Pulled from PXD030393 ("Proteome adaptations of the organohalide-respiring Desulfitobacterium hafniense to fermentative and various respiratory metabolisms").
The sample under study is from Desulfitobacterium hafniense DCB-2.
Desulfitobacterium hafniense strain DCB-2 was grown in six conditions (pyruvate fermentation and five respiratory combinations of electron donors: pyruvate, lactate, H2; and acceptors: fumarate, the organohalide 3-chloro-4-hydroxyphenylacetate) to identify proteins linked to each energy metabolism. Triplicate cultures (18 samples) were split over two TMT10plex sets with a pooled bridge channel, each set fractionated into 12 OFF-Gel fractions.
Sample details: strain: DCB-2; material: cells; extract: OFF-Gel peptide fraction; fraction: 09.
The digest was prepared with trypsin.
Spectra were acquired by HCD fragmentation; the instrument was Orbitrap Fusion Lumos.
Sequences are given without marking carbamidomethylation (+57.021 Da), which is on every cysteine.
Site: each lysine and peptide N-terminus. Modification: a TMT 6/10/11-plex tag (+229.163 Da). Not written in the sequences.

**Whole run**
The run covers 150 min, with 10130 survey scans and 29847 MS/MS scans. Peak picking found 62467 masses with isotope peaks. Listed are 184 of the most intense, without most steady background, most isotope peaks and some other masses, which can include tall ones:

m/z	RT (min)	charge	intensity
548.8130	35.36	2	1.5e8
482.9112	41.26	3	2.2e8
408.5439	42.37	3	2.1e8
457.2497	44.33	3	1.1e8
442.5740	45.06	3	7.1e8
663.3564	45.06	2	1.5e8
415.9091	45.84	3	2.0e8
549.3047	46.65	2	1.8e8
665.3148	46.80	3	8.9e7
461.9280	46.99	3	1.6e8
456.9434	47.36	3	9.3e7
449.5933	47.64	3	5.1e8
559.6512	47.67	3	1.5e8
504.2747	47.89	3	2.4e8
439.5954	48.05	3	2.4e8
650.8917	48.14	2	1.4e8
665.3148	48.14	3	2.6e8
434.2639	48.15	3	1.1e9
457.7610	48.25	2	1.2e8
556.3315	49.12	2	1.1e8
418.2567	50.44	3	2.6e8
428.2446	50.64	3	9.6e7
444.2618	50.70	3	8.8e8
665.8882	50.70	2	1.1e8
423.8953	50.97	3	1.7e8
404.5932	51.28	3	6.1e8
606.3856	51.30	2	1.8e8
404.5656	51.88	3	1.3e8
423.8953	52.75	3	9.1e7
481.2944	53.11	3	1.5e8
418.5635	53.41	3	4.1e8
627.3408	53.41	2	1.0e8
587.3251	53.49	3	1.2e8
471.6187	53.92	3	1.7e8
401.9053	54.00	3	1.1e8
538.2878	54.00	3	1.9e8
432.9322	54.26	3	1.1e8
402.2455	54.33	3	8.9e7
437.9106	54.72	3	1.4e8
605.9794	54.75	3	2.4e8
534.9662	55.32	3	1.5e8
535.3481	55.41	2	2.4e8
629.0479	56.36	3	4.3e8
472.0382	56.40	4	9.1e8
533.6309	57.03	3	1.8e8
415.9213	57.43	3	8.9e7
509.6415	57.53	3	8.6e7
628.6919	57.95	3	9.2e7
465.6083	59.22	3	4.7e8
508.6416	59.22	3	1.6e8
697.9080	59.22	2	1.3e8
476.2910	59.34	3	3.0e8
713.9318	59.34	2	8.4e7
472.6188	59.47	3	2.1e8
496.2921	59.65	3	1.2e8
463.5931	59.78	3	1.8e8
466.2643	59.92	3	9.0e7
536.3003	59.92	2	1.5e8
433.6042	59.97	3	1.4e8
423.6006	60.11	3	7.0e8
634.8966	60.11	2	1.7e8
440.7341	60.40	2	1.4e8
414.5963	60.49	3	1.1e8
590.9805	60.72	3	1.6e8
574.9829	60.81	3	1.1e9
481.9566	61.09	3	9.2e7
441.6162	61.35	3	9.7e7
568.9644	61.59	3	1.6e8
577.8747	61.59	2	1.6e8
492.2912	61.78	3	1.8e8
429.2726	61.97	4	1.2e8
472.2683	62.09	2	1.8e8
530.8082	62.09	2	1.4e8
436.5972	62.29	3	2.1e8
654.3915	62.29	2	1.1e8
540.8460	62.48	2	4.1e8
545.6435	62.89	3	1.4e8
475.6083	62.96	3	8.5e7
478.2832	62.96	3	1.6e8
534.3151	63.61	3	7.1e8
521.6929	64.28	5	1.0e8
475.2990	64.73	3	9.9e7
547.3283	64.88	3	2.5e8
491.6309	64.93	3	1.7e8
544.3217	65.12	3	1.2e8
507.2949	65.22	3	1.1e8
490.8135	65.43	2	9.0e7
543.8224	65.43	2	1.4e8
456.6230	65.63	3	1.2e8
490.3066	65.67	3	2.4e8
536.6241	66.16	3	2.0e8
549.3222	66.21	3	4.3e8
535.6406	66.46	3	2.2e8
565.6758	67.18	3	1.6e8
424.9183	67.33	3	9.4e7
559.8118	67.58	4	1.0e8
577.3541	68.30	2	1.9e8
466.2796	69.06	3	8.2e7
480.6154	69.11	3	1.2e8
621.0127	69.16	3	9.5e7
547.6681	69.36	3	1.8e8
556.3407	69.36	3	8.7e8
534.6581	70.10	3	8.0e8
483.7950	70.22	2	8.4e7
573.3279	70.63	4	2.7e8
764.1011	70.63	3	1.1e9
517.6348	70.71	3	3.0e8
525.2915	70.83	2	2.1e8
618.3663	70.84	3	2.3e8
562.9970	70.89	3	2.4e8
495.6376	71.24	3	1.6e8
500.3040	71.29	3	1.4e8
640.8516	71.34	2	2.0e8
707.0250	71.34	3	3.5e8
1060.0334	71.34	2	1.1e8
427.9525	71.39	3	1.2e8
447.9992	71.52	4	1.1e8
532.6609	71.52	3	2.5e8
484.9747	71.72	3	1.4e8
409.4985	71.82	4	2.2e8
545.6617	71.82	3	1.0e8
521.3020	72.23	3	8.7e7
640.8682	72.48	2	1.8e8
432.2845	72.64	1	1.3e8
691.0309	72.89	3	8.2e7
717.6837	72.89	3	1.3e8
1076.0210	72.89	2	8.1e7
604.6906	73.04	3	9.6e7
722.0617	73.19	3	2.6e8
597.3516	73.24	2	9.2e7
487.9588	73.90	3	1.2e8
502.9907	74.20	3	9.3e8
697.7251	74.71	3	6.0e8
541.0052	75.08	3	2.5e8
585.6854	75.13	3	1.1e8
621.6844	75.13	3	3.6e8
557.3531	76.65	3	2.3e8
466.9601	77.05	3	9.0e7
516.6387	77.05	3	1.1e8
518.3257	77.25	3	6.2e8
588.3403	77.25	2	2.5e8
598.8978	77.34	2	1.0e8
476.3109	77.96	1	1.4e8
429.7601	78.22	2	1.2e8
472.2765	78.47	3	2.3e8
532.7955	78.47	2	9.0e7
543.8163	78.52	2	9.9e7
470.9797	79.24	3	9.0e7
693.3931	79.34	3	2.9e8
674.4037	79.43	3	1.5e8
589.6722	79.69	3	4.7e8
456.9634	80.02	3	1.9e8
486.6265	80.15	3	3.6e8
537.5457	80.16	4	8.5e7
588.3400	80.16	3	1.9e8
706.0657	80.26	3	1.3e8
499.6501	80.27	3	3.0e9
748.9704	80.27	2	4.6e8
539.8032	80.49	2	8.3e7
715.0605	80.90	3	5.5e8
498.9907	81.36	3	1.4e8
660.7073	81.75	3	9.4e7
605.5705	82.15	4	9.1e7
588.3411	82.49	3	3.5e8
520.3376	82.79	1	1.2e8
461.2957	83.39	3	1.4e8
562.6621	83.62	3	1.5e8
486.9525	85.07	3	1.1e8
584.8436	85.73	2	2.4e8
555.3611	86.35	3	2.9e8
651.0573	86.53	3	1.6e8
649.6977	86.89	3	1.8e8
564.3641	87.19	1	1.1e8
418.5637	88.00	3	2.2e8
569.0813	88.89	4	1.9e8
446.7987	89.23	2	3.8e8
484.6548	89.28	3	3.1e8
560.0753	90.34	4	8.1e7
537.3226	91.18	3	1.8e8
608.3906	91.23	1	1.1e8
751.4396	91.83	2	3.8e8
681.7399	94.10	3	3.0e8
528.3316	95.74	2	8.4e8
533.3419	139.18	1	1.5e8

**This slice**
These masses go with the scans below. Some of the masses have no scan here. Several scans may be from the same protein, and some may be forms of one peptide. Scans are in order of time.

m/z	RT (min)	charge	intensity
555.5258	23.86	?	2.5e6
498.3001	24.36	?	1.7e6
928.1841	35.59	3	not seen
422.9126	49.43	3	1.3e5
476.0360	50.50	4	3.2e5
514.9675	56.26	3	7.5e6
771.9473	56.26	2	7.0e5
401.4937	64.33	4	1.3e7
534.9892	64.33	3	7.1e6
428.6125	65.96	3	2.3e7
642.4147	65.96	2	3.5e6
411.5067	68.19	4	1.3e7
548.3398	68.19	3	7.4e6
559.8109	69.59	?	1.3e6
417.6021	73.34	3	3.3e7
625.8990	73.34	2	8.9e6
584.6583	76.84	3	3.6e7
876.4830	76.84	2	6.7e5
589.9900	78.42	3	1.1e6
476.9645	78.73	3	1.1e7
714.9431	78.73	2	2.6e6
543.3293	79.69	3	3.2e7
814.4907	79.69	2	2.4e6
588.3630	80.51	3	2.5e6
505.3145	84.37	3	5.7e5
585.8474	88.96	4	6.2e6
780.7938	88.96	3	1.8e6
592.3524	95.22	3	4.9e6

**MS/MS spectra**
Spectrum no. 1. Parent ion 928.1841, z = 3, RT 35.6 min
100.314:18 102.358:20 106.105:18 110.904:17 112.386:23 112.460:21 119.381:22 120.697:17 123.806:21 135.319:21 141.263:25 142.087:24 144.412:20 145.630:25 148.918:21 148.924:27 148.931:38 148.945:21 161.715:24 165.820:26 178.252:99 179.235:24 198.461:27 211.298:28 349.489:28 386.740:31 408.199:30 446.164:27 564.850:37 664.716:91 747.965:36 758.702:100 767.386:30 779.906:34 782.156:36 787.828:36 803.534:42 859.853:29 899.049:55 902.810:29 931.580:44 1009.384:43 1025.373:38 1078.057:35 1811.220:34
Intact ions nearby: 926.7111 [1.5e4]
Match: unknown

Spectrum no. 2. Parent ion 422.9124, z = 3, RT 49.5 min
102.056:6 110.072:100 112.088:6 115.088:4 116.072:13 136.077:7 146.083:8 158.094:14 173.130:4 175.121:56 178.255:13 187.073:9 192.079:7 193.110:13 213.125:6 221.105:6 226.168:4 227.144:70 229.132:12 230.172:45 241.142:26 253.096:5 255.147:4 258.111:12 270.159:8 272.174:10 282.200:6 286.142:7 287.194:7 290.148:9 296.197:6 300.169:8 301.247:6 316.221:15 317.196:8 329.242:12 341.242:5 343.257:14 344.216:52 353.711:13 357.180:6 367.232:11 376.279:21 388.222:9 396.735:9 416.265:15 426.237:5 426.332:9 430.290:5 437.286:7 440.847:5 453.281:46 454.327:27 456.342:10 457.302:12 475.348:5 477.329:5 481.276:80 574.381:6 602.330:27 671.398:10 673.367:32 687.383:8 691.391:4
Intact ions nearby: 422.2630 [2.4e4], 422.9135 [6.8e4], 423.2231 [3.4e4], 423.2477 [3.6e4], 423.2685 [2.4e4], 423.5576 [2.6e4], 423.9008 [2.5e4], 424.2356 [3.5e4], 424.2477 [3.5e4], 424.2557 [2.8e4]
Match: GGHLAGEVAAR 0.99
Peak identities: 102.06 = immonium E; 110.07 = immonium H; 112.09 = immonium R-NH3; 158.09 = y(1)-NH3; 175.12 = y(1); 187.07 = GE internal; 229.13 = y(2)-NH3; 230.17 = whole tag; 241.14 = b(3) 2+; 258.11 = AGE internal; 286.14 = GEV internal; 287.19 = b(1); 300.17 = y(3)-NH3; 316.22 = a(2); 317.20 = y(3); 344.22 = b(2); 357.18 = AGEV internal; 416.27 = y(4); 426.24 = b(7) 2+; 453.28 = a(3); 481.28 = b(3); 602.33 = y(6); 673.37 = y(7)

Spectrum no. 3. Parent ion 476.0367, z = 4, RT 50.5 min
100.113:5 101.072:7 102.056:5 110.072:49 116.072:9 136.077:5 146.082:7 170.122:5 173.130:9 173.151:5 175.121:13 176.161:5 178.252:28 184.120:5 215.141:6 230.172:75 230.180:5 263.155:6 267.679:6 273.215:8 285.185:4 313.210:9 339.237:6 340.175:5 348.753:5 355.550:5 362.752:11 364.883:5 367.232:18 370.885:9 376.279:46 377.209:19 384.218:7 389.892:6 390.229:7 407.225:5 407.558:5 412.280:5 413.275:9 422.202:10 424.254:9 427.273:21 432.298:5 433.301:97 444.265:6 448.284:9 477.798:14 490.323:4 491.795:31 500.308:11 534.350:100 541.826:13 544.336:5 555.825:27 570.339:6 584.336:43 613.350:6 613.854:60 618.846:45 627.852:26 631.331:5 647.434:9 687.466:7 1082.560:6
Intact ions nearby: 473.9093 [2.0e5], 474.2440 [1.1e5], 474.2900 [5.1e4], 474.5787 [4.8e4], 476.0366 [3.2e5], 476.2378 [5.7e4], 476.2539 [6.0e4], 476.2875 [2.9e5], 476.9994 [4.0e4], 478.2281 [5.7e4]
Match: HKEEQGSITGK 0.99
Peak identities: 101.07 = immonium Q; 102.06 = immonium E; 110.07 = immonium H; 184.12 = b(1) 2+; 215.14 = IT internal; 230.17 = whole tag; 267.68 = y(3) 2+; 285.19 = b(3) 3+; 339.24 = a(1); 362.75 = b(2) 2+; 367.23 = b(1); 370.89 = b(5) 3+; 376.28 = y(1); 389.89 = b(6) 3+; 390.23 = b(6) 3+ iso1; 427.27 = b(3) 2+; 433.30 = y(2); 491.80 = b(4) 2+; 534.35 = y(3); 555.83 = b(5) 2+; 584.34 = b(6) 2+; 618.85 = b(7)-H2O 2+; 627.85 = b(7) 2+; 647.43 = y(4)

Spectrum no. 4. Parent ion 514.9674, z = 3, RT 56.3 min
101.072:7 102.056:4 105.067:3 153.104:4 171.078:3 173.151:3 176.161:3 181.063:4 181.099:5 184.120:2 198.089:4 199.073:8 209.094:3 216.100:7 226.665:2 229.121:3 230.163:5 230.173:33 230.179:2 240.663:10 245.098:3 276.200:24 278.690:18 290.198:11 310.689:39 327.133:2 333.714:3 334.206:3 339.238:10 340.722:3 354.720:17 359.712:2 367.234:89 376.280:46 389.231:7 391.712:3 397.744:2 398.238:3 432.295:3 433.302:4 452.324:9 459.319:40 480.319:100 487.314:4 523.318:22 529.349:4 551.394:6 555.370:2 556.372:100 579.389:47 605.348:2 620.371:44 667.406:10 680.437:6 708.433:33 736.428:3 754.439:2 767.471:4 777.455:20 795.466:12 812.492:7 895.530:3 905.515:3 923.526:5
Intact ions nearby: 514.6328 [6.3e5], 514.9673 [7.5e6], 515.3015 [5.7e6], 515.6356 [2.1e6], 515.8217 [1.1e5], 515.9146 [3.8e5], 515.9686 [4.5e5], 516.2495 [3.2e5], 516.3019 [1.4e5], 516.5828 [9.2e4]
Match: HLVESQPM[+15.9949]K 0.99
Peak identities: 101.07 = immonium Q; 102.06 = immonium E; 184.12 = b(1) 2+; 198.09 = SQ-H2O internal; 216.10 = SQ internal; 229.12 = VE internal; 230.17 = whole tag; 240.66 = b(2) 2+; 245.10 = PM[+15.9949] internal; 278.69 = y(3)-CH4SO 2+; 290.20 = b(3) 2+; 310.69 = y(3) 2+; 339.24 = a(1); 354.72 = b(4) 2+; 367.23 = b(1); 376.28 = y(1); 389.23 = b(5)-H2O 2+; 398.24 = b(5) 2+; 452.32 = a(2); 459.32 = y(2)-CH4SO; 480.32 = b(2); 523.32 = y(2); 551.39 = a(3); 556.37 = y(3)-CH4SO; 579.39 = b(3); 620.37 = y(3); 680.44 = a(4); 708.43 = b(4); 767.47 = a(5); 777.46 = b(5)-H2O; 795.47 = b(5); 895.53 = a(6); 905.52 = b(6)-H2O; 923.53 = b(6)

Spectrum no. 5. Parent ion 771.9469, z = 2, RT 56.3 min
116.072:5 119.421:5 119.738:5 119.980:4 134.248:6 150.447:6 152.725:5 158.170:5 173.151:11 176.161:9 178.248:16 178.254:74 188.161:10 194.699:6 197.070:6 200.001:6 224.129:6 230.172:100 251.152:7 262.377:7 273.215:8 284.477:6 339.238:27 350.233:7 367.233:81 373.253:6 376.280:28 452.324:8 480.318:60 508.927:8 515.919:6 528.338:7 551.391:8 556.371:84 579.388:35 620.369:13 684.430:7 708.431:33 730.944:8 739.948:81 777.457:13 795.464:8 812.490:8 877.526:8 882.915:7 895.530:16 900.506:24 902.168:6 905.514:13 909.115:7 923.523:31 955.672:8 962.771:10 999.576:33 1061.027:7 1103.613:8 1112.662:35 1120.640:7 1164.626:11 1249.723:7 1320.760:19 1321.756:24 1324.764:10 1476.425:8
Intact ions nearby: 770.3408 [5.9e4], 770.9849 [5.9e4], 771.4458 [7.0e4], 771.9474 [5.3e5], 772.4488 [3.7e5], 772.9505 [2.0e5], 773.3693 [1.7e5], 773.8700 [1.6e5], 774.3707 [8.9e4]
Same neutral mass as scan 4, in a different charge state and at about the same time. The peaks in common include scan 4's b(1), b(2), b(3), b(4), b(5), b(6), y(1) and y(3).
Match: HLVESQPM[+15.9949]K 0.90 / HLVESQP[+15.9949]MK 0.05
The site of the modification is ambiguous.
Peak identities for the leading candidate: 230.17 = whole tag; 339.24 = a(1); 367.23 = b(1); 376.28 = y(1); 452.32 = a(2); 480.32 = b(2); 551.39 = a(3); 556.37 = y(3)-CH4SO; 579.39 = b(3); 620.37 = y(3); 684.43 = y(4)-CH4SO; 708.43 = b(4); 739.95 = prec-CH4SO 2+; 777.46 = b(5)-H2O; 795.46 = b(5); 895.53 = a(6); 900.51 = y(6)-CH4SO; 905.51 = b(6)-H2O; 923.52 = b(6); 999.58 = y(7)-CH4SO; 1103.61 = b(8)-CH4SO; 1112.66 = y(8)-CH4SO

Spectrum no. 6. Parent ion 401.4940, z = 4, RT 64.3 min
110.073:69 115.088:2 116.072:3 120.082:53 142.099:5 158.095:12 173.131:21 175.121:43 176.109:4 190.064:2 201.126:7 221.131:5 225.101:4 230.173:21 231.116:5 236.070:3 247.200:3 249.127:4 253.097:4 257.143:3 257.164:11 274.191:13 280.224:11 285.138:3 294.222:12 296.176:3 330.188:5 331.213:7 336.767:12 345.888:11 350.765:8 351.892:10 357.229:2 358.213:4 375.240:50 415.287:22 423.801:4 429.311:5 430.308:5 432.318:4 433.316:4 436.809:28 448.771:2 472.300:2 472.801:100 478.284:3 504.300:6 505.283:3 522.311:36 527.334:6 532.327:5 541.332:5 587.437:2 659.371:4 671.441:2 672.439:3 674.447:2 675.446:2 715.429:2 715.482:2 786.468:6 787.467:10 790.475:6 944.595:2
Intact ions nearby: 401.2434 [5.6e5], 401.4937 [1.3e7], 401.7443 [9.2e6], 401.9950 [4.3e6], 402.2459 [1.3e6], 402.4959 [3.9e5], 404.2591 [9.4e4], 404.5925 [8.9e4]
Match: KIEDHFTVR 0.99
Peak identities: 110.07 = immonium H; 120.08 = immonium F; 158.10 = y(1)-NH3; 173.13 = TV-CO internal; 175.12 = y(1); 201.13 = TV internal; 221.13 = FT-CO internal; 225.10 = DH-CO internal; 230.17 = whole tag; 231.12 = FT-H2O internal; 249.13 = FT internal; 253.10 = DH internal; 257.14 = HF-CO internal; 257.16 = y(2)-NH3; 274.19 = y(2); 285.14 = HF internal; 294.22 = b(1) 2+; 330.19 = y(5) 2+; 350.77 = b(2) 2+; 357.23 = y(3)-H2O; 358.21 = y(3)-NH3; 375.24 = y(3); 415.29 = b(3) 2+; 472.80 = b(4) 2+; 504.30 = y(4)-H2O; 505.28 = y(4)-NH3; 522.31 = y(4); 532.33 = b(5)-H2O 2+; 541.33 = b(5) 2+; 587.44 = b(1); 659.37 = y(5); 944.60 = b(4)

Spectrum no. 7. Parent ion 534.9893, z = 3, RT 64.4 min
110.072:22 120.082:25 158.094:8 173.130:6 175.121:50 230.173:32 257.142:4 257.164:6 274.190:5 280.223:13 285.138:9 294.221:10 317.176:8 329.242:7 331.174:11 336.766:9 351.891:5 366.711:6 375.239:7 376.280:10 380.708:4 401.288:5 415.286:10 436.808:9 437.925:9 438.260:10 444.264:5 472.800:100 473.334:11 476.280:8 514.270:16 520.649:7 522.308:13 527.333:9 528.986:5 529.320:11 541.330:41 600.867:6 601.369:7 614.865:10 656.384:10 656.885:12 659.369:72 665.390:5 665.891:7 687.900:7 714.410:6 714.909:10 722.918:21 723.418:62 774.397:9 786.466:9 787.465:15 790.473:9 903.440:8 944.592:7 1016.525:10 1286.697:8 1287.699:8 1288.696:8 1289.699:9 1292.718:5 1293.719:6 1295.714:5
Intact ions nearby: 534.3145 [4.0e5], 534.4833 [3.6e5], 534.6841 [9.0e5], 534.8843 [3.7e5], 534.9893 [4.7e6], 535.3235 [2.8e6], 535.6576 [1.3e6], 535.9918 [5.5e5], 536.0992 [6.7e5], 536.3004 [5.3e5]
Same neutral mass as scan 6, at another charge and at about the same time. Shared peaks include that scan's b(4), b(4) 2+, b(5) 2+, y(1), y(2), y(3), y(4) and y(5).
Match: KIEDHFTVR 0.99
Peak identities: 110.07 = immonium H; 120.08 = immonium F; 158.09 = y(1)-NH3; 175.12 = y(1); 230.17 = whole tag; 257.14 = HF-CO internal; 257.16 = y(2)-NH3; 274.19 = y(2); 285.14 = HF internal; 294.22 = b(1) 2+; 375.24 = y(3); 415.29 = b(3) 2+; 472.80 = b(4) 2+; 522.31 = y(4); 528.99 = prec-H2O 3+; 541.33 = b(5) 2+; 614.87 = b(6) 2+; 656.38 = b(7)-H2O 2+; 656.89 = b(7)-H2O 2+ iso1; 659.37 = y(5); 665.39 = b(7) 2+; 665.89 = b(7) 2+ iso1; 774.40 = y(6); 903.44 = y(7); 944.59 = b(4); 1016.53 = y(8)

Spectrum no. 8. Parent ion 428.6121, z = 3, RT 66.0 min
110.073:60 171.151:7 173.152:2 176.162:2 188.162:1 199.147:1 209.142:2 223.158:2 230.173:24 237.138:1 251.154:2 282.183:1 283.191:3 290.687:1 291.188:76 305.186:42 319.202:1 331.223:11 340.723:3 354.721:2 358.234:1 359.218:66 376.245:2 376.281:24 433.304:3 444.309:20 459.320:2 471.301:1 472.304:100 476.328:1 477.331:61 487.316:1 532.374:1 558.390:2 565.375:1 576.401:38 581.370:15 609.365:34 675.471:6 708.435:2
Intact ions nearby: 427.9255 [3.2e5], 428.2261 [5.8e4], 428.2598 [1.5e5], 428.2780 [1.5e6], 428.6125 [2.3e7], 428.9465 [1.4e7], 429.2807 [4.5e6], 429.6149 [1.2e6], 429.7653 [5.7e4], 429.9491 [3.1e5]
Match: ELHVVTK 0.99
Peak identities: 110.07 = immonium H; 171.15 = VV-CO internal; 199.15 = VV internal; 209.14 = HV-CO internal; 223.16 = LH-CO internal; 230.17 = whole tag; 237.14 = HV internal; 251.15 = LH internal; 305.19 = b(3) 2+; 331.22 = a(1); 354.72 = b(4) 2+; 359.22 = b(1); 376.28 = y(1); 444.31 = a(2); 459.32 = y(2)-H2O; 472.30 = b(2); 477.33 = y(2); 558.39 = y(3)-H2O; 576.40 = y(3); 581.37 = a(3); 609.37 = b(3); 675.47 = y(4); 708.44 = b(4)

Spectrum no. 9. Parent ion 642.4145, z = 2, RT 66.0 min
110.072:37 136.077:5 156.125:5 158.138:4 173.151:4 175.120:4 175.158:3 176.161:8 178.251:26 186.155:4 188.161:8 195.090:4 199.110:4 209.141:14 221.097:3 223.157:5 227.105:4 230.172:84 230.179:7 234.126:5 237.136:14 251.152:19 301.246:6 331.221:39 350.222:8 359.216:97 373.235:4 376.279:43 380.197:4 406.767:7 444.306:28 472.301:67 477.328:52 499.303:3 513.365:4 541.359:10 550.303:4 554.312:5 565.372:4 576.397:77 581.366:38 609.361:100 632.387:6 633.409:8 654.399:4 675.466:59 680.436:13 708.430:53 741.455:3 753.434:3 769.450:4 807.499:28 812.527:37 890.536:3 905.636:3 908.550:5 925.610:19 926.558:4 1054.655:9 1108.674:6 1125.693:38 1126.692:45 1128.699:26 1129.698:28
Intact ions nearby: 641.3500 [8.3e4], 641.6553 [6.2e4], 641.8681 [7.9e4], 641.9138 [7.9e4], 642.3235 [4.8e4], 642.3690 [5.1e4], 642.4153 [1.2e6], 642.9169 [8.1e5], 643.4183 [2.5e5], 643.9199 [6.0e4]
Same neutral mass as scan 8, in a different charge state and at about the same time. Shared peaks include scan 8's b(1), b(2), b(3), b(4), y(1), y(2), y(3) and y(4).
Match: ELHVVTK 0.99
Peak identities: 110.07 = immonium H; 209.14 = HV-CO internal; 223.16 = LH-CO internal; 230.17 = whole tag; 237.14 = HV internal; 251.15 = LH internal; 331.22 = a(1); 350.22 = LHV internal; 359.22 = b(1); 376.28 = y(1); 406.77 = y(5) 2+; 444.31 = a(2); 472.30 = b(2); 477.33 = y(2); 576.40 = y(3); 581.37 = a(3); 609.36 = b(3); 633.41 = prec-H2O 2+; 675.47 = y(4); 680.44 = a(4); 708.43 = b(4); 807.50 = b(5); 812.53 = y(5); 890.54 = b(6)-H2O; 908.55 = b(6); 925.61 = y(6)

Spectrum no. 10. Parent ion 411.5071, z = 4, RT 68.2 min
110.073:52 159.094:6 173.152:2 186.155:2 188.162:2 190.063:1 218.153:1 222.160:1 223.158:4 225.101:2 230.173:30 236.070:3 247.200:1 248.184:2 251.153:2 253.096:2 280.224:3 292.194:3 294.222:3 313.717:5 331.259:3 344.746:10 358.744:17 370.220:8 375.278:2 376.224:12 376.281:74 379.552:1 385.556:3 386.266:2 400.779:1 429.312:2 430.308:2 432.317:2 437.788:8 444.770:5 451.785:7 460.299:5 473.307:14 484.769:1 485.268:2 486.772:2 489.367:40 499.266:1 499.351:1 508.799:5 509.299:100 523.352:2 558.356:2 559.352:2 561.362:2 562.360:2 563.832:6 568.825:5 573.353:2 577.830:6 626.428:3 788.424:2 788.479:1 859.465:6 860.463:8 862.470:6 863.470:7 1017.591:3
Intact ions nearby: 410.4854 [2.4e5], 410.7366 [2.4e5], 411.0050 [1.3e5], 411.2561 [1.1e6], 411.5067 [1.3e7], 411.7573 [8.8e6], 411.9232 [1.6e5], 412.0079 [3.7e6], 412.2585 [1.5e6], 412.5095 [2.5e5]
Match: KEWDHLK 0.99
Peak identities: 110.07 = immonium H; 159.09 = immonium W; 223.16 = HL-CO internal; 225.10 = DH-CO internal; 230.17 = whole tag; 251.15 = HL internal; 253.10 = DH internal; 294.22 = b(1) 2+; 313.72 = y(3) 2+; 358.74 = b(2) 2+; 376.28 = y(1); 385.56 = b(5) 3+; 451.79 = b(3) 2+; 489.37 = y(2); 509.30 = b(4) 2+; 568.83 = b(5)-H2O 2+; 577.83 = b(5) 2+; 626.43 = y(3); 1017.59 = b(4)

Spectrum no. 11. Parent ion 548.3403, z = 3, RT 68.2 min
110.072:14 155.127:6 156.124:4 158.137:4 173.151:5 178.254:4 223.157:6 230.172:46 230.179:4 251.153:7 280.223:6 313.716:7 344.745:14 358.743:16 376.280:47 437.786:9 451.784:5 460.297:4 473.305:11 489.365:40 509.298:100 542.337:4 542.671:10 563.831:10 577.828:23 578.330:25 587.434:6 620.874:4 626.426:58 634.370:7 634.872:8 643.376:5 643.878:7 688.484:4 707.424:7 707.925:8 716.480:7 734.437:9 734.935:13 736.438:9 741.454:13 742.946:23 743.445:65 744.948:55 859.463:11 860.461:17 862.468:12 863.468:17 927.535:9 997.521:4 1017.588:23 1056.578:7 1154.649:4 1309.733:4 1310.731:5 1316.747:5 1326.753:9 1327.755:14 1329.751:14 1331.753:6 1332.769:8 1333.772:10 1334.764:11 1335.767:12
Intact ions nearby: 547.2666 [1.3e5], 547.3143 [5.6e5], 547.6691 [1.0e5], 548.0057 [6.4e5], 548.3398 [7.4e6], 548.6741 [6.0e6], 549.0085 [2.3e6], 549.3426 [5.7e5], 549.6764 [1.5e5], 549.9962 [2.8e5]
Same neutral mass as scan 10, at another charge and at about the same time. Shared peaks include that scan's b(3) 2+, b(4), b(4) 2+, b(5) 2+, y(1), y(2), y(3) and y(3) 2+.
Match: KEWDHLK 0.99
Peak identities: 110.07 = immonium H; 223.16 = HL-CO internal; 230.17 = whole tag; 251.15 = HL internal; 313.72 = y(3) 2+; 358.74 = b(2) 2+; 376.28 = y(1); 451.78 = b(3) 2+; 489.37 = y(2); 509.30 = b(4) 2+; 542.34 = prec-H2O 3+; 577.83 = b(5) 2+; 578.33 = b(5) 2+ iso1; 587.43 = b(1); 626.43 = y(3); 634.37 = b(6) 2+; 634.87 = b(6) 2+ iso1; 688.48 = a(2); 716.48 = b(2); 741.45 = y(4); 927.54 = y(5); 1017.59 = b(4); 1056.58 = y(6); 1154.65 = b(5)

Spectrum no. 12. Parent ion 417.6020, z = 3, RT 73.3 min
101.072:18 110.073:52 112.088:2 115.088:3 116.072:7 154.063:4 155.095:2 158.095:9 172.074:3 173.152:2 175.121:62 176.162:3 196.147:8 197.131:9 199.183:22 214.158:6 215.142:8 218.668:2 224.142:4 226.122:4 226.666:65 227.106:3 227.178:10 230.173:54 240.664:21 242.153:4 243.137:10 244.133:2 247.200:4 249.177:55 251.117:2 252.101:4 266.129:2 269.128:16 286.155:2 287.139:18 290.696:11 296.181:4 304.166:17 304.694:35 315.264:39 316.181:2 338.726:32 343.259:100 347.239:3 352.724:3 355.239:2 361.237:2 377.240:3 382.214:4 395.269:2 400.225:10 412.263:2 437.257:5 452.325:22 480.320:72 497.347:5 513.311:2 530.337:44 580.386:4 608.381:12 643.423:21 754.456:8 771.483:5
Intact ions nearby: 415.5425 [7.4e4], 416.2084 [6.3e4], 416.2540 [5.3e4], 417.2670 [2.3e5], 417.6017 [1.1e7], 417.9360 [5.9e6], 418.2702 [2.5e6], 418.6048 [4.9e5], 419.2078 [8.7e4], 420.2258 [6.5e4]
Match: LHQLIIER 0.99
Peak identities: 101.07 = immonium Q; 110.07 = immonium H; 112.09 = immonium R-NH3; 158.10 = y(1)-NH3; 175.12 = y(1); 199.18 = LI-CO internal; 214.16 = QL-CO internal; 215.14 = IE-CO internal; 227.18 = LI internal; 230.17 = whole tag; 240.66 = b(2) 2+; 242.15 = QL internal; 243.14 = IE internal; 266.13 = HQ internal; 286.16 = y(2)-H2O; 287.14 = y(2)-NH3; 296.18 = b(3)-NH3 2+; 304.17 = y(2); 304.69 = b(3) 2+; 315.26 = a(1); 343.26 = b(1); 352.72 = b(4)-NH3 2+; 355.24 = QLI internal; 361.24 = b(4) 2+; 377.24 = y(6)-H2O 2+; 400.23 = y(3)-NH3; 452.33 = a(2); 480.32 = b(2); 513.31 = y(4)-NH3; 530.34 = y(4); 580.39 = a(3); 608.38 = b(3); 643.42 = y(5); 754.46 = y(6)-NH3; 771.48 = y(6)

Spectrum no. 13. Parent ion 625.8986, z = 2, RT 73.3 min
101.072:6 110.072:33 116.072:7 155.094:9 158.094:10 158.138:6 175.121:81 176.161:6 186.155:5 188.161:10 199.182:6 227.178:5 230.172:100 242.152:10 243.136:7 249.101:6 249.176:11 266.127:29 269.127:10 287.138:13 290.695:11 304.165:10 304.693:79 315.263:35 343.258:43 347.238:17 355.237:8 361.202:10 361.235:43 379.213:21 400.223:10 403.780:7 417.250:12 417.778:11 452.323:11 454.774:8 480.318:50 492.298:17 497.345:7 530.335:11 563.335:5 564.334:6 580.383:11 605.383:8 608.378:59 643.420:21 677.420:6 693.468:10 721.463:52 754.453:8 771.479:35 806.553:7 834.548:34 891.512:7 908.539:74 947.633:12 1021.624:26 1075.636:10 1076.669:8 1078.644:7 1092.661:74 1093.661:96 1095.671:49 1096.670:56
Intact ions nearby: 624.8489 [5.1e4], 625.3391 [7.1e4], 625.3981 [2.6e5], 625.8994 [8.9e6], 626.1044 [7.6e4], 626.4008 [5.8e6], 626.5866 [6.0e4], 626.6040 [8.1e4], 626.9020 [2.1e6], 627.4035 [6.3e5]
The same neutral mass as scan 12, at another charge and at about the same time. The peaks in common include scan 12's b(2), b(3), b(4) 2+, y(1), y(2), y(4), y(5) and y(6).
Match: LHQLIIER 0.99
Peak identities: 101.07 = immonium Q; 110.07 = immonium H; 158.09 = y(1)-NH3; 175.12 = y(1); 199.18 = LI-CO internal; 227.18 = LI internal; 230.17 = whole tag; 242.15 = QL internal; 243.14 = IE internal; 266.13 = HQ internal; 287.14 = y(2)-NH3; 304.17 = y(2); 315.26 = a(1); 343.26 = b(1); 355.24 = QLI internal; 361.24 = b(4) 2+; 379.21 = HQL internal; 400.22 = y(3)-NH3; 417.25 = y(3); 417.78 = b(5) 2+; 452.32 = a(2); 454.77 = y(7) 2+; 480.32 = b(2); 492.30 = HQLI internal; 530.34 = y(4); 580.38 = a(3); 608.38 = b(3); 643.42 = y(5); 693.47 = a(4); 721.46 = b(4); 754.45 = y(6)-NH3; 771.48 = y(6); 806.55 = a(5); 834.55 = b(5); 891.51 = y(7)-NH3; 908.54 = y(7); 947.63 = b(6); 1076.67 = b(7)

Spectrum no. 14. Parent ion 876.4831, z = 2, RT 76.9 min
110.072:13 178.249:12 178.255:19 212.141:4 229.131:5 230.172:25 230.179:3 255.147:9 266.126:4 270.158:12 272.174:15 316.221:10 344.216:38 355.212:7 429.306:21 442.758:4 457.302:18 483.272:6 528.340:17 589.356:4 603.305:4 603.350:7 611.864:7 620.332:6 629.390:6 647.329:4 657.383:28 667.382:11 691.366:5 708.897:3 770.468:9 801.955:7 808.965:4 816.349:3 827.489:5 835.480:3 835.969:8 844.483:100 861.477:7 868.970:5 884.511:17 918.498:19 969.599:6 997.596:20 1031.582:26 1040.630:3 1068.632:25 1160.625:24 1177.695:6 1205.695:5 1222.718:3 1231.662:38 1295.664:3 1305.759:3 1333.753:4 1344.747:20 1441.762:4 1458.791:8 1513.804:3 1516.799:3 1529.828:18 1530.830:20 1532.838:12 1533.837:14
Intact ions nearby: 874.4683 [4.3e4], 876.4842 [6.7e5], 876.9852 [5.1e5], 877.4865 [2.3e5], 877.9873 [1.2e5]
Match: NIAELGGLAHQM[+15.9949]PR 0.99
Peak identities: 110.07 = immonium H; 230.17 = whole tag; 255.15 = y(2)-NH3; 272.17 = y(2); 316.22 = a(1); 344.22 = b(1); 355.21 = y(3)-CH4SO; 429.31 = a(2); 457.30 = b(2); 483.27 = y(4)-CH4SO; 528.34 = b(3); 603.35 = b(10) 2+; 620.33 = y(5)-CH4SO; 629.39 = a(4); 657.38 = b(4); 667.38 = b(11) 2+; 691.37 = y(6)-CH4SO; 770.47 = b(5); 827.49 = b(6); 844.48 = prec-CH4SO 2+; 861.48 = y(8)-CH4SO; 884.51 = b(7); 918.50 = y(9)-CH4SO; 969.60 = a(8); 997.60 = b(8); 1031.58 = y(10)-CH4SO; 1068.63 = b(9); 1160.63 = y(11)-CH4SO; 1177.70 = a(10); 1205.70 = b(10); 1231.66 = y(12)-CH4SO; 1295.66 = y(12); 1305.76 = a(11); 1333.75 = b(11); 1344.75 = y(13)-CH4SO

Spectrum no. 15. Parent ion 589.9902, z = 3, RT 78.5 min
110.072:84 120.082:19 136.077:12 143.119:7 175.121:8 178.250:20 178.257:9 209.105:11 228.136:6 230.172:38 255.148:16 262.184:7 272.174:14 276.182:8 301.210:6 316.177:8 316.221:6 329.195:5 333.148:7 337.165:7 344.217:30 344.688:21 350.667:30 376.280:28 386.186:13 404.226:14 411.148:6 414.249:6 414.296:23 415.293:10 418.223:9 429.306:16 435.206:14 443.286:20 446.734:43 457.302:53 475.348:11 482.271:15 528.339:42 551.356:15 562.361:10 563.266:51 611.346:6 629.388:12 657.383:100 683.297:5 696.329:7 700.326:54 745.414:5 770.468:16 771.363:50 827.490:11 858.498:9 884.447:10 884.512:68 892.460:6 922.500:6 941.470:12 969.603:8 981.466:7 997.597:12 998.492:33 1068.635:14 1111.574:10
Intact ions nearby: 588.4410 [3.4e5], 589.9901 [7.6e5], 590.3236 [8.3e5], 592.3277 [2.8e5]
Against scan 14, the neutral mass is about 16.00 Da heavier. Shared peaks include scan 14's b(3), b(4), b(5), b(6), b(7), b(8), b(9) and y(2).
Match: NIAELGGLAHQM[+31.9898]PR 0.90
Peak identities: 110.07 = immonium H; 175.12 = y(1); 209.11 = AH internal; 228.14 = LGG internal; 230.17 = whole tag; 255.15 = y(2)-NH3; 272.17 = y(2); 316.22 = a(1); 337.17 = AHQ internal; 344.22 = b(1); 350.67 = y(5) 2+; 386.19 = y(6) 2+; 429.31 = a(2); 435.21 = y(3); 457.30 = b(2); 528.34 = b(3); 563.27 = y(4); 629.39 = a(4); 657.38 = b(4); 683.30 = y(5)-NH3; 700.33 = y(5); 770.47 = b(5); 771.36 = y(6); 827.49 = b(6); 884.45 = y(7); 884.51 = b(7); 941.47 = y(8); 969.60 = a(8); 981.47 = y(9)-NH3; 997.60 = b(8); 998.49 = y(9); 1068.64 = b(9); 1111.57 = y(10)

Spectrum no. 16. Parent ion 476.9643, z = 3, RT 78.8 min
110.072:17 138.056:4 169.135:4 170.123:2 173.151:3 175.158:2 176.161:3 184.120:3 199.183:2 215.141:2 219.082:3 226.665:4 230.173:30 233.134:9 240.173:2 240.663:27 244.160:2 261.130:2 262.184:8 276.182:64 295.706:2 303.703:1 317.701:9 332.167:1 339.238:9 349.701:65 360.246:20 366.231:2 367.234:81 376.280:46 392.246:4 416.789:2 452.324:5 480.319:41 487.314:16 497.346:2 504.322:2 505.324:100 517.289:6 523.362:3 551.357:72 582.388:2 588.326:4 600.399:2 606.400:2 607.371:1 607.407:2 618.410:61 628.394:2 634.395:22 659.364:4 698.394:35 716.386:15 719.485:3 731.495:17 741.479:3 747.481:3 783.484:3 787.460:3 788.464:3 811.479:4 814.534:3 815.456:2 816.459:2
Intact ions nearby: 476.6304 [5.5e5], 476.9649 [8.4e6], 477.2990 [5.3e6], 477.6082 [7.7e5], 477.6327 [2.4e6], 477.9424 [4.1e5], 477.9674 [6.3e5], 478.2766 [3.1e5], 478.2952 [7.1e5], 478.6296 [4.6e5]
Match: HLAM[+15.9949]ILEK 0.99
Peak identities: 110.07 = immonium H; 184.12 = b(1) 2+; 219.08 = AM[+15.9949] internal; 230.17 = whole tag; 233.13 = M[+15.9949]I-CO internal; 240.66 = b(2) 2+; 244.16 = y(2)-H2O 2+; 261.13 = M[+15.9949]I internal; 276.18 = b(3) 2+; 332.17 = LAM[+15.9949] internal; 339.24 = a(1); 349.70 = b(4) 2+; 367.23 = b(1); 376.28 = y(1); 452.32 = a(2); 480.32 = b(2); 487.31 = y(2)-H2O; 505.32 = y(2); 523.36 = a(3); 551.36 = b(3); 600.40 = y(3)-H2O; 618.41 = y(3); 634.40 = b(4)-CH4SO; 698.39 = b(4); 731.50 = y(4); 747.48 = b(5)-CH4SO; 783.48 = a(5); 811.48 = b(5); 814.53 = y(5)-CH4SO

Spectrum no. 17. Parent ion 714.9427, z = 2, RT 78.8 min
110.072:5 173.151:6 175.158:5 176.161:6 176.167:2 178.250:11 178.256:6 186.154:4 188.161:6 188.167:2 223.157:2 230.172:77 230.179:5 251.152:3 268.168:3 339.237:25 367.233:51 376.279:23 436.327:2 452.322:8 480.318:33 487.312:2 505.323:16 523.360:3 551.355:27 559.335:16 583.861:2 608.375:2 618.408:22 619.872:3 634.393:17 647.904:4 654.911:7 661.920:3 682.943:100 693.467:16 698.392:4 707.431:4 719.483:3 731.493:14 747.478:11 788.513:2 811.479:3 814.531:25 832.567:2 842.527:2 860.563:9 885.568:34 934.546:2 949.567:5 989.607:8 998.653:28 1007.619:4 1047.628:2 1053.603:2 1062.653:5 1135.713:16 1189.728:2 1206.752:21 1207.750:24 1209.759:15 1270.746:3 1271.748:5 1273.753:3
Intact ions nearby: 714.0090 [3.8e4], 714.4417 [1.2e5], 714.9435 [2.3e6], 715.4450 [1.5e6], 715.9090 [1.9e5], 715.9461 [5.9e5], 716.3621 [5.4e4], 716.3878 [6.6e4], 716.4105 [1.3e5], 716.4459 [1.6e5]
The same neutral mass as scan 16, in a different charge state and at about the same time. Shared peaks include that scan's b(2), b(3), b(4), b(5), y(1), y(2), y(3) and y(4).
Match: HLAM[+15.9949]ILEK 0.99
Peak identities: 110.07 = immonium H; 230.17 = whole tag; 339.24 = a(1); 367.23 = b(1); 376.28 = y(1); 452.32 = a(2); 480.32 = b(2); 487.31 = y(2)-H2O; 505.32 = y(2); 523.36 = a(3); 551.36 = b(3); 618.41 = y(3); 634.39 = b(4)-CH4SO; 682.94 = prec-CH4SO 2+; 698.39 = b(4); 731.49 = y(4); 747.48 = b(5)-CH4SO; 811.48 = b(5); 814.53 = y(5)-CH4SO; 860.56 = b(6)-CH4SO; 885.57 = y(6)-CH4SO; 949.57 = y(6); 989.61 = b(7)-CH4SO; 998.65 = y(7)-CH4SO; 1053.60 = b(7); 1062.65 = y(7)

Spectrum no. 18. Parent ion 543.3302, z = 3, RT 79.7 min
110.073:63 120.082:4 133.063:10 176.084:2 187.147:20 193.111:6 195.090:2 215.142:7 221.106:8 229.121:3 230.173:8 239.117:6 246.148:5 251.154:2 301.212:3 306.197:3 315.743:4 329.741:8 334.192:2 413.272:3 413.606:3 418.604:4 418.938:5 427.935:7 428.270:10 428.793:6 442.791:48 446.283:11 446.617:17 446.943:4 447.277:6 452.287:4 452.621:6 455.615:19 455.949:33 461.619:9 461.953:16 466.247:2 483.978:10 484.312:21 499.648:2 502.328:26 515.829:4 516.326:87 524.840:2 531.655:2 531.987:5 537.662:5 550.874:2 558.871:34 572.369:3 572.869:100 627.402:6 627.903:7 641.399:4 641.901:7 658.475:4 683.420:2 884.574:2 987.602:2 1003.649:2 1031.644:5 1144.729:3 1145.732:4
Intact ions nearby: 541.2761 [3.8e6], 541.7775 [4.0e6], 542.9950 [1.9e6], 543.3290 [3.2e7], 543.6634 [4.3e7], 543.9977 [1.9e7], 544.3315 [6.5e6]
Match: AKPEFLHTLN 0.99
Peak identities: 110.07 = immonium H; 120.08 = immonium F; 133.06 = y(1); 187.15 = TL-CO internal; 215.14 = TL internal; 221.11 = HT-H2O internal; 229.12 = y(2)-NH3; 230.17 = whole tag; 239.12 = HT internal; 246.15 = y(2); 251.15 = LH internal; 301.21 = b(1); 329.74 = b(2) 2+; 442.79 = b(4) 2+; 466.25 = y(4)-H2O; 516.33 = b(5) 2+; 537.66 = prec-NH3 3+; 572.87 = b(6) 2+; 641.40 = b(7) 2+; 658.48 = b(2); 884.57 = b(4); 1003.65 = a(5); 1031.64 = b(5); 1144.73 = b(6); 1145.73 = b(6) iso1

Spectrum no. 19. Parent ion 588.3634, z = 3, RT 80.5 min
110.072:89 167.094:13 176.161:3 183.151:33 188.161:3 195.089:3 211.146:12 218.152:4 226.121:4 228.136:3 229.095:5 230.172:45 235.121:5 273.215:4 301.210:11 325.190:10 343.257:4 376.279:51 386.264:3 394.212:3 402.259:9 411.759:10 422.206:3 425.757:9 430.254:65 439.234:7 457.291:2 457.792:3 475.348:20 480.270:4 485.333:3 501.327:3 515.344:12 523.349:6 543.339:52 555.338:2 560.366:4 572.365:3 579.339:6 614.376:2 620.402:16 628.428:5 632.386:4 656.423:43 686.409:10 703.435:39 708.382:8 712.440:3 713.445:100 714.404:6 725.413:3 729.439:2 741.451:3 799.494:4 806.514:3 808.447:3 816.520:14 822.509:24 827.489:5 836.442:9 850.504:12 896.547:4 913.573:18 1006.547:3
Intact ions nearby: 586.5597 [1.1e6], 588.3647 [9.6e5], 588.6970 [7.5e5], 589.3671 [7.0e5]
Match: AEILGHPLNNVK 0.99
Peak identities: 110.07 = immonium H; 167.09 = GH-CO internal; 183.15 = PL-CO internal; 195.09 = GH internal; 211.15 = PL internal; 228.14 = LN internal; 229.10 = NN internal; 230.17 = whole tag; 235.12 = HP internal; 273.22 = a(1); 301.21 = b(1); 325.19 = PLN internal; 376.28 = y(1); 402.26 = a(2); 425.76 = b(6) 2+; 430.25 = b(2); 439.23 = PLNN internal; 457.29 = y(6) 2+; 457.79 = y(6) 2+ iso1; 475.35 = y(2); 515.34 = a(3); 543.34 = b(3); 572.37 = y(3)-NH3; 579.34 = b(9)-NH3 2+; 628.43 = a(4); 656.42 = b(4); 686.41 = y(4)-NH3; 703.44 = y(4); 713.45 = b(5); 799.49 = y(5)-NH3; 816.52 = y(5); 822.51 = a(6); 850.50 = b(6); 896.55 = y(6)-NH3; 913.57 = y(6)

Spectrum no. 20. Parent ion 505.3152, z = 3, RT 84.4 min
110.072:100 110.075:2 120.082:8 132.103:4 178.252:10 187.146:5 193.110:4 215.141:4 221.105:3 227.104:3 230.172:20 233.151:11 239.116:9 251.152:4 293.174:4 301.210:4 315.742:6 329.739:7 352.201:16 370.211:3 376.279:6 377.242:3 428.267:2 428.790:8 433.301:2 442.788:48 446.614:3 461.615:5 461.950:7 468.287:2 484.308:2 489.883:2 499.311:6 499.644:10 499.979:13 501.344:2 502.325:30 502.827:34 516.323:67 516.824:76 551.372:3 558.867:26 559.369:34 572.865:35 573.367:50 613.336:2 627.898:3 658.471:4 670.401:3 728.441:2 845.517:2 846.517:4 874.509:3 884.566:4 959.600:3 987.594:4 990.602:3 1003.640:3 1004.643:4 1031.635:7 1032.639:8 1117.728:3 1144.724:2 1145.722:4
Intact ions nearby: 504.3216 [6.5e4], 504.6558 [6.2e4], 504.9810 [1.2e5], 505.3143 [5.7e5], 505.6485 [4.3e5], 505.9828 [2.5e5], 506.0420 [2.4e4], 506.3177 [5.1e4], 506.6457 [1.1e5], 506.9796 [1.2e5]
Compared with scan 18, this peptide measures about 114.05 Da lighter. Recurring here: scan 18's b(2), b(2) 2+, b(4), b(4) 2+, b(5), b(5) 2+, b(6) and b(6) 2+. Shifted by that mass: scan 18's y(2) to 132.10 (y(1) here).
Match: AKPEFLHTL 0.99
Peak identities: 110.07 = immonium H; 120.08 = immonium F; 132.10 = y(1); 215.14 = y(2)-H2O; 221.11 = HT-H2O internal; 227.10 = PE internal; 230.17 = whole tag; 233.15 = y(2); 239.12 = HT internal; 251.15 = LH internal; 301.21 = b(1); 329.74 = b(2) 2+; 352.20 = y(3)-H2O; 370.21 = y(3); 442.79 = b(4) 2+; 499.31 = prec-H2O 3+; 499.64 = prec-H2O 3+ iso1; 499.98 = prec-H2O 3+ iso2; 516.32 = b(5) 2+; 516.82 = b(5) 2+ iso1; 572.87 = b(6) 2+; 658.47 = b(2); 884.57 = b(4); 1003.64 = a(5); 1004.64 = a(5) iso1; 1031.64 = b(5); 1032.64 = b(5) iso1; 1144.72 = b(6)

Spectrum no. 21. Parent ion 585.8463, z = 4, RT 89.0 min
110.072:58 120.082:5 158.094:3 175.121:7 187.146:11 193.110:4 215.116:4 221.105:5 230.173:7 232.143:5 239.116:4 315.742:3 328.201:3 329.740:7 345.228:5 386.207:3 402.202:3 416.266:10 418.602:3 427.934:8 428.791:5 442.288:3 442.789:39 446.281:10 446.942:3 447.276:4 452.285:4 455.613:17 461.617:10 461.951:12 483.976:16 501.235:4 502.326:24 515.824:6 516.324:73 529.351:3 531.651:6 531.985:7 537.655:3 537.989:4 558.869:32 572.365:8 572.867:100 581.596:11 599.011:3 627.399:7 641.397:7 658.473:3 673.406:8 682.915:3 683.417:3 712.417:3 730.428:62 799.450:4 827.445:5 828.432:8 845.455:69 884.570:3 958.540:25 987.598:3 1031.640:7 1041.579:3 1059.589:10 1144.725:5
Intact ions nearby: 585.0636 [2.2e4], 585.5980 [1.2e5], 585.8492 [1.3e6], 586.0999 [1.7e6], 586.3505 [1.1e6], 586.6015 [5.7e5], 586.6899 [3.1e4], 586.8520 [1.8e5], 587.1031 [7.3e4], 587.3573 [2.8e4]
Relative to scan 18, the neutral mass is about 712.39 Da heavier. The peaks in common include that scan's b(2) 2+, b(4), b(4) 2+, b(5), b(5) 2+, b(6), b(6) 2+ and b(7) 2+. Shifted by that mass: scan 18's y(1) to 845.46 (y(9) here), y(2) to 958.54 (y(10) here).
Match: AKPEFLHTLN[+0.9840]GSGLAIGR 0.99
Peak identities: 110.07 = immonium H; 120.08 = immonium F; 158.09 = y(1)-NH3; 175.12 = y(1); 215.12 = y(2)-NH3; 221.11 = HT-H2O internal; 230.17 = whole tag; 232.14 = y(2); 239.12 = HT internal; 328.20 = y(3)-NH3; 329.74 = b(2) 2+; 345.23 = y(3); 416.27 = y(4); 427.93 = b(7) 3+; 442.79 = b(4) 2+; 461.62 = b(8) 3+; 461.95 = b(8) 3+ iso1; 516.32 = b(5) 2+; 529.35 = y(5); 537.66 = b(10) 3+; 537.99 = b(10) 3+ iso1; 572.87 = b(6) 2+; 581.60 = prec-NH3 4+; 641.40 = b(7) 2+; 658.47 = b(2); 673.41 = y(7); 682.92 = b(8)-H2O 2+; 683.42 = b(8)-H2O 2+ iso1; 712.42 = y(8)-H2O; 730.43 = y(8); 827.45 = y(9)-H2O; 828.43 = y(9)-NH3; 845.46 = y(9); 884.57 = b(4); 958.54 = y(10); 1031.64 = b(5); 1041.58 = y(11)-H2O; 1059.59 = y(11); 1144.73 = b(6)

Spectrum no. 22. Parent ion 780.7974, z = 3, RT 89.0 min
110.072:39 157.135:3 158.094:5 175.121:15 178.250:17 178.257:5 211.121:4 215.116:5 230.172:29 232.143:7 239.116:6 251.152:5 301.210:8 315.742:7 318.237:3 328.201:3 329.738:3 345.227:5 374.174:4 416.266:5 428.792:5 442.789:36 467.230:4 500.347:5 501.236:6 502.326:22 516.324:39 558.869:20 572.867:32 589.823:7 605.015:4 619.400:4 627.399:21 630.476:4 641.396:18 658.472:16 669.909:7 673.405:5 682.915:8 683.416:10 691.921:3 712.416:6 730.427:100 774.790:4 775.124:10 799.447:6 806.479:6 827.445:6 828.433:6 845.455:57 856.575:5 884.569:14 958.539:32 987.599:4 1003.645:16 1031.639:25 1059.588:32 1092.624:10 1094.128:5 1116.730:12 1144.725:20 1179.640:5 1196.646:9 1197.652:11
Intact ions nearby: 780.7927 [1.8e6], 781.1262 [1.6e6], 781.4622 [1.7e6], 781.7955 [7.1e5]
The same neutral mass as scan 21, in a different charge state and at about the same time. Shared peaks include that scan's y(2), y(3), y(4), y(7), y(8), y(9), y(10) and y(11).
Match: AKPEFLHTLN[+0.9840]GSGLAIGR 0.99
Peak identities: 110.07 = immonium H; 158.09 = y(1)-NH3; 175.12 = y(1); 211.12 = HT-CO internal; 215.12 = y(2)-NH3; 230.17 = whole tag; 232.14 = y(2); 239.12 = HT internal; 251.15 = LH internal; 301.21 = b(1); 328.20 = y(3)-NH3; 329.74 = b(2) 2+; 345.23 = y(3); 374.17 = PEF internal; 416.27 = y(4); 442.79 = b(4) 2+; 467.23 = HTLN[+0.9840] internal; 516.32 = b(5) 2+; 572.87 = b(6) 2+; 589.82 = y(12)-H2O 2+; 630.48 = a(2); 641.40 = b(7) 2+; 658.47 = b(2); 673.41 = y(7); 682.92 = b(8)-H2O 2+; 683.42 = b(8)-H2O 2+ iso1; 691.92 = b(8) 2+; 712.42 = y(8)-H2O; 730.43 = y(8); 774.79 = prec-H2O 3+; 775.12 = prec-NH3 3+; 827.45 = y(9)-H2O; 828.43 = y(9)-NH3; 845.46 = y(9); 856.58 = a(4); 884.57 = b(4); 958.54 = y(10); 1003.65 = a(5); 1031.64 = b(5); 1059.59 = y(11); 1116.73 = a(6); 1144.73 = b(6); 1196.65 = y(12); 1197.65 = y(12) iso1

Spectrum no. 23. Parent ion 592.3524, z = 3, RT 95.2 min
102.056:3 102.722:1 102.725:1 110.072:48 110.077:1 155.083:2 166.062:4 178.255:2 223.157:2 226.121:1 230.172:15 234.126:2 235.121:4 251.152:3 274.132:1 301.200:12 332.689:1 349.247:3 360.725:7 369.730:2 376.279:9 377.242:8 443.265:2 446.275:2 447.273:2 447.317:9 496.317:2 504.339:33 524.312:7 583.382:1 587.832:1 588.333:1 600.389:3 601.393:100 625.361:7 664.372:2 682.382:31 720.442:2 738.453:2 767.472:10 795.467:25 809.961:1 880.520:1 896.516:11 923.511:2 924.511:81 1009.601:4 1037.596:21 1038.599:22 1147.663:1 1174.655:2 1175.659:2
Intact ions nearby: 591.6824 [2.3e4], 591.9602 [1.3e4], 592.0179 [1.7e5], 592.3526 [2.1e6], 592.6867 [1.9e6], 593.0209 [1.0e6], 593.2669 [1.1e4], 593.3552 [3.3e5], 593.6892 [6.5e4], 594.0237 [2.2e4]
Match: FFTGIEIHPGAK 0.99
Peak identities: 102.06 = immonium E; 110.07 = immonium H; 155.08 = PG internal; 223.16 = IH-CO internal; 226.12 = PGA internal; 230.17 = whole tag; 235.12 = HP internal; 251.15 = IH internal; 301.20 = y(4) 2+; 349.25 = a(1); 369.73 = y(5) 2+; 376.28 = y(1); 377.24 = b(1); 447.32 = y(2); 496.32 = a(2); 504.34 = y(3); 524.31 = b(2); 583.38 = y(4)-H2O; 587.83 = b(8) 2+; 588.33 = b(8) 2+ iso1; 601.39 = y(4); 625.36 = b(3); 664.37 = b(4)-H2O; 682.38 = b(4); 738.45 = y(5); 767.47 = a(5); 795.47 = b(5); 896.52 = a(6); 924.51 = b(6); 1009.60 = a(7); 1037.60 = b(7); 1038.60 = b(7) iso1; 1174.66 = b(8); 1175.66 = b(8) iso1

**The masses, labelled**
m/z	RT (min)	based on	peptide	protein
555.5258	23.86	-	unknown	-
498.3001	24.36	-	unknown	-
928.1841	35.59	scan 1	unknown	-
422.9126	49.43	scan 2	GGHLAGEVAAR	Protein serine/threonine phosphatase (B8FS75)
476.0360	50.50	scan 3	HKEEQGSITGK	Uncharacterized protein (B8FT36)
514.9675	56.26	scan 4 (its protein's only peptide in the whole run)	HLVESQPM[+15.9949]K	Cytochrome bd ubiquinol oxidase subunit I (B8G248) (rests on one peptide)
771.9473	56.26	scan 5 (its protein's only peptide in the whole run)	HLVESQPM[+15.9949]K (site uncertain)	Cytochrome bd ubiquinol oxidase subunit I (B8G248) (rests on one peptide)
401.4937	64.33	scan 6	KIEDHFTVR	Trk system potassium uptake protein TrkA (B8FYK7)
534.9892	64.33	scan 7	KIEDHFTVR	Trk system potassium uptake protein TrkA (B8FYK7)
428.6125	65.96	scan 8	ELHVVTK	Serine acetyltransferase (B8G1U1)
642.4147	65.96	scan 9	ELHVVTK	Serine acetyltransferase (B8G1U1)
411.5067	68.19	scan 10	KEWDHLK	Proton-translocating NADH-quinone oxidoreductase, chain M (B8FRJ8)
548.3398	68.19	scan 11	KEWDHLK	Proton-translocating NADH-quinone oxidoreductase, chain M (B8FRJ8)
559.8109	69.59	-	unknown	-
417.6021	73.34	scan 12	LHQLIIER	Protein serine/threonine phosphatase (B8FS75)
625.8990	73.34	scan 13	LHQLIIER	Protein serine/threonine phosphatase (B8FS75)
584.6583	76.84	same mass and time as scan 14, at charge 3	NIAELGGLAHQM[+15.9949]PR	Proton-translocating NADH-quinone oxidoreductase, chain M (B8FRJ8)
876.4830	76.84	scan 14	NIAELGGLAHQM[+15.9949]PR	Proton-translocating NADH-quinone oxidoreductase, chain M (B8FRJ8)
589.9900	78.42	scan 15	NIAELGGLAHQM[+31.9898]PR	Proton-translocating NADH-quinone oxidoreductase, chain M (B8FRJ8)
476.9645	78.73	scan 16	HLAM[+15.9949]ILEK	Trk system potassium uptake protein TrkA (B8FYK7)
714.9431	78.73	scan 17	HLAM[+15.9949]ILEK	Trk system potassium uptake protein TrkA (B8FYK7)
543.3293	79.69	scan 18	AKPEFLHTLN	serS
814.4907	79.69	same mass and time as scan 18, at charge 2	AKPEFLHTLN	serS
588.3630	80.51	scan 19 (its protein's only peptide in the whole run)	AEILGHPLNNVK	ABC transporter related (B8FSR8) (rests on one peptide)
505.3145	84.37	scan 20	AKPEFLHTL	serS
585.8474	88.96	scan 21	AKPEFLHTLN[+0.9840]GSGLAIGR	serS
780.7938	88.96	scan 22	AKPEFLHTLN[+0.9840]GSGLAIGR	serS
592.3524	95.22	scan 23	FFTGIEIHPGAK	Serine acetyltransferase (B8G1U1)

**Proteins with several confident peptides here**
- Scans 2, 12 and 13: 2 peptides of Protein serine/threonine phosphatase (Dhaf_3847, B8FS75). These scans cover residues 36-46 and 218-225 of its 239 residues.
- Scans 6, 7, 16 and 17: 2 peptides of Trk system potassium uptake protein TrkA (Dhaf_2907, B8FYK7). These scans cover residues 215-223 and 241-248 of its 450 residues.
- Scans 8, 9 and 23: 2 peptides of Serine acetyltransferase (Dhaf_0397, B8G1U1). These scans cover residues 63-74 and 178-184 of its 223 residues.
- Scans 10, 11, 14 and 15: 2 peptides of Proton-translocating NADH-quinone oxidoreductase, chain M (Dhaf_3742, B8FRJ8). These scans cover residues 377-390 and 457-463 of its 519 residues.
- Scans 18, 20, 21 and 22: 3 peptides of Serine--tRNA ligase (serS, B8FXX3). These scans cover residues 372-389 of its 421 residues.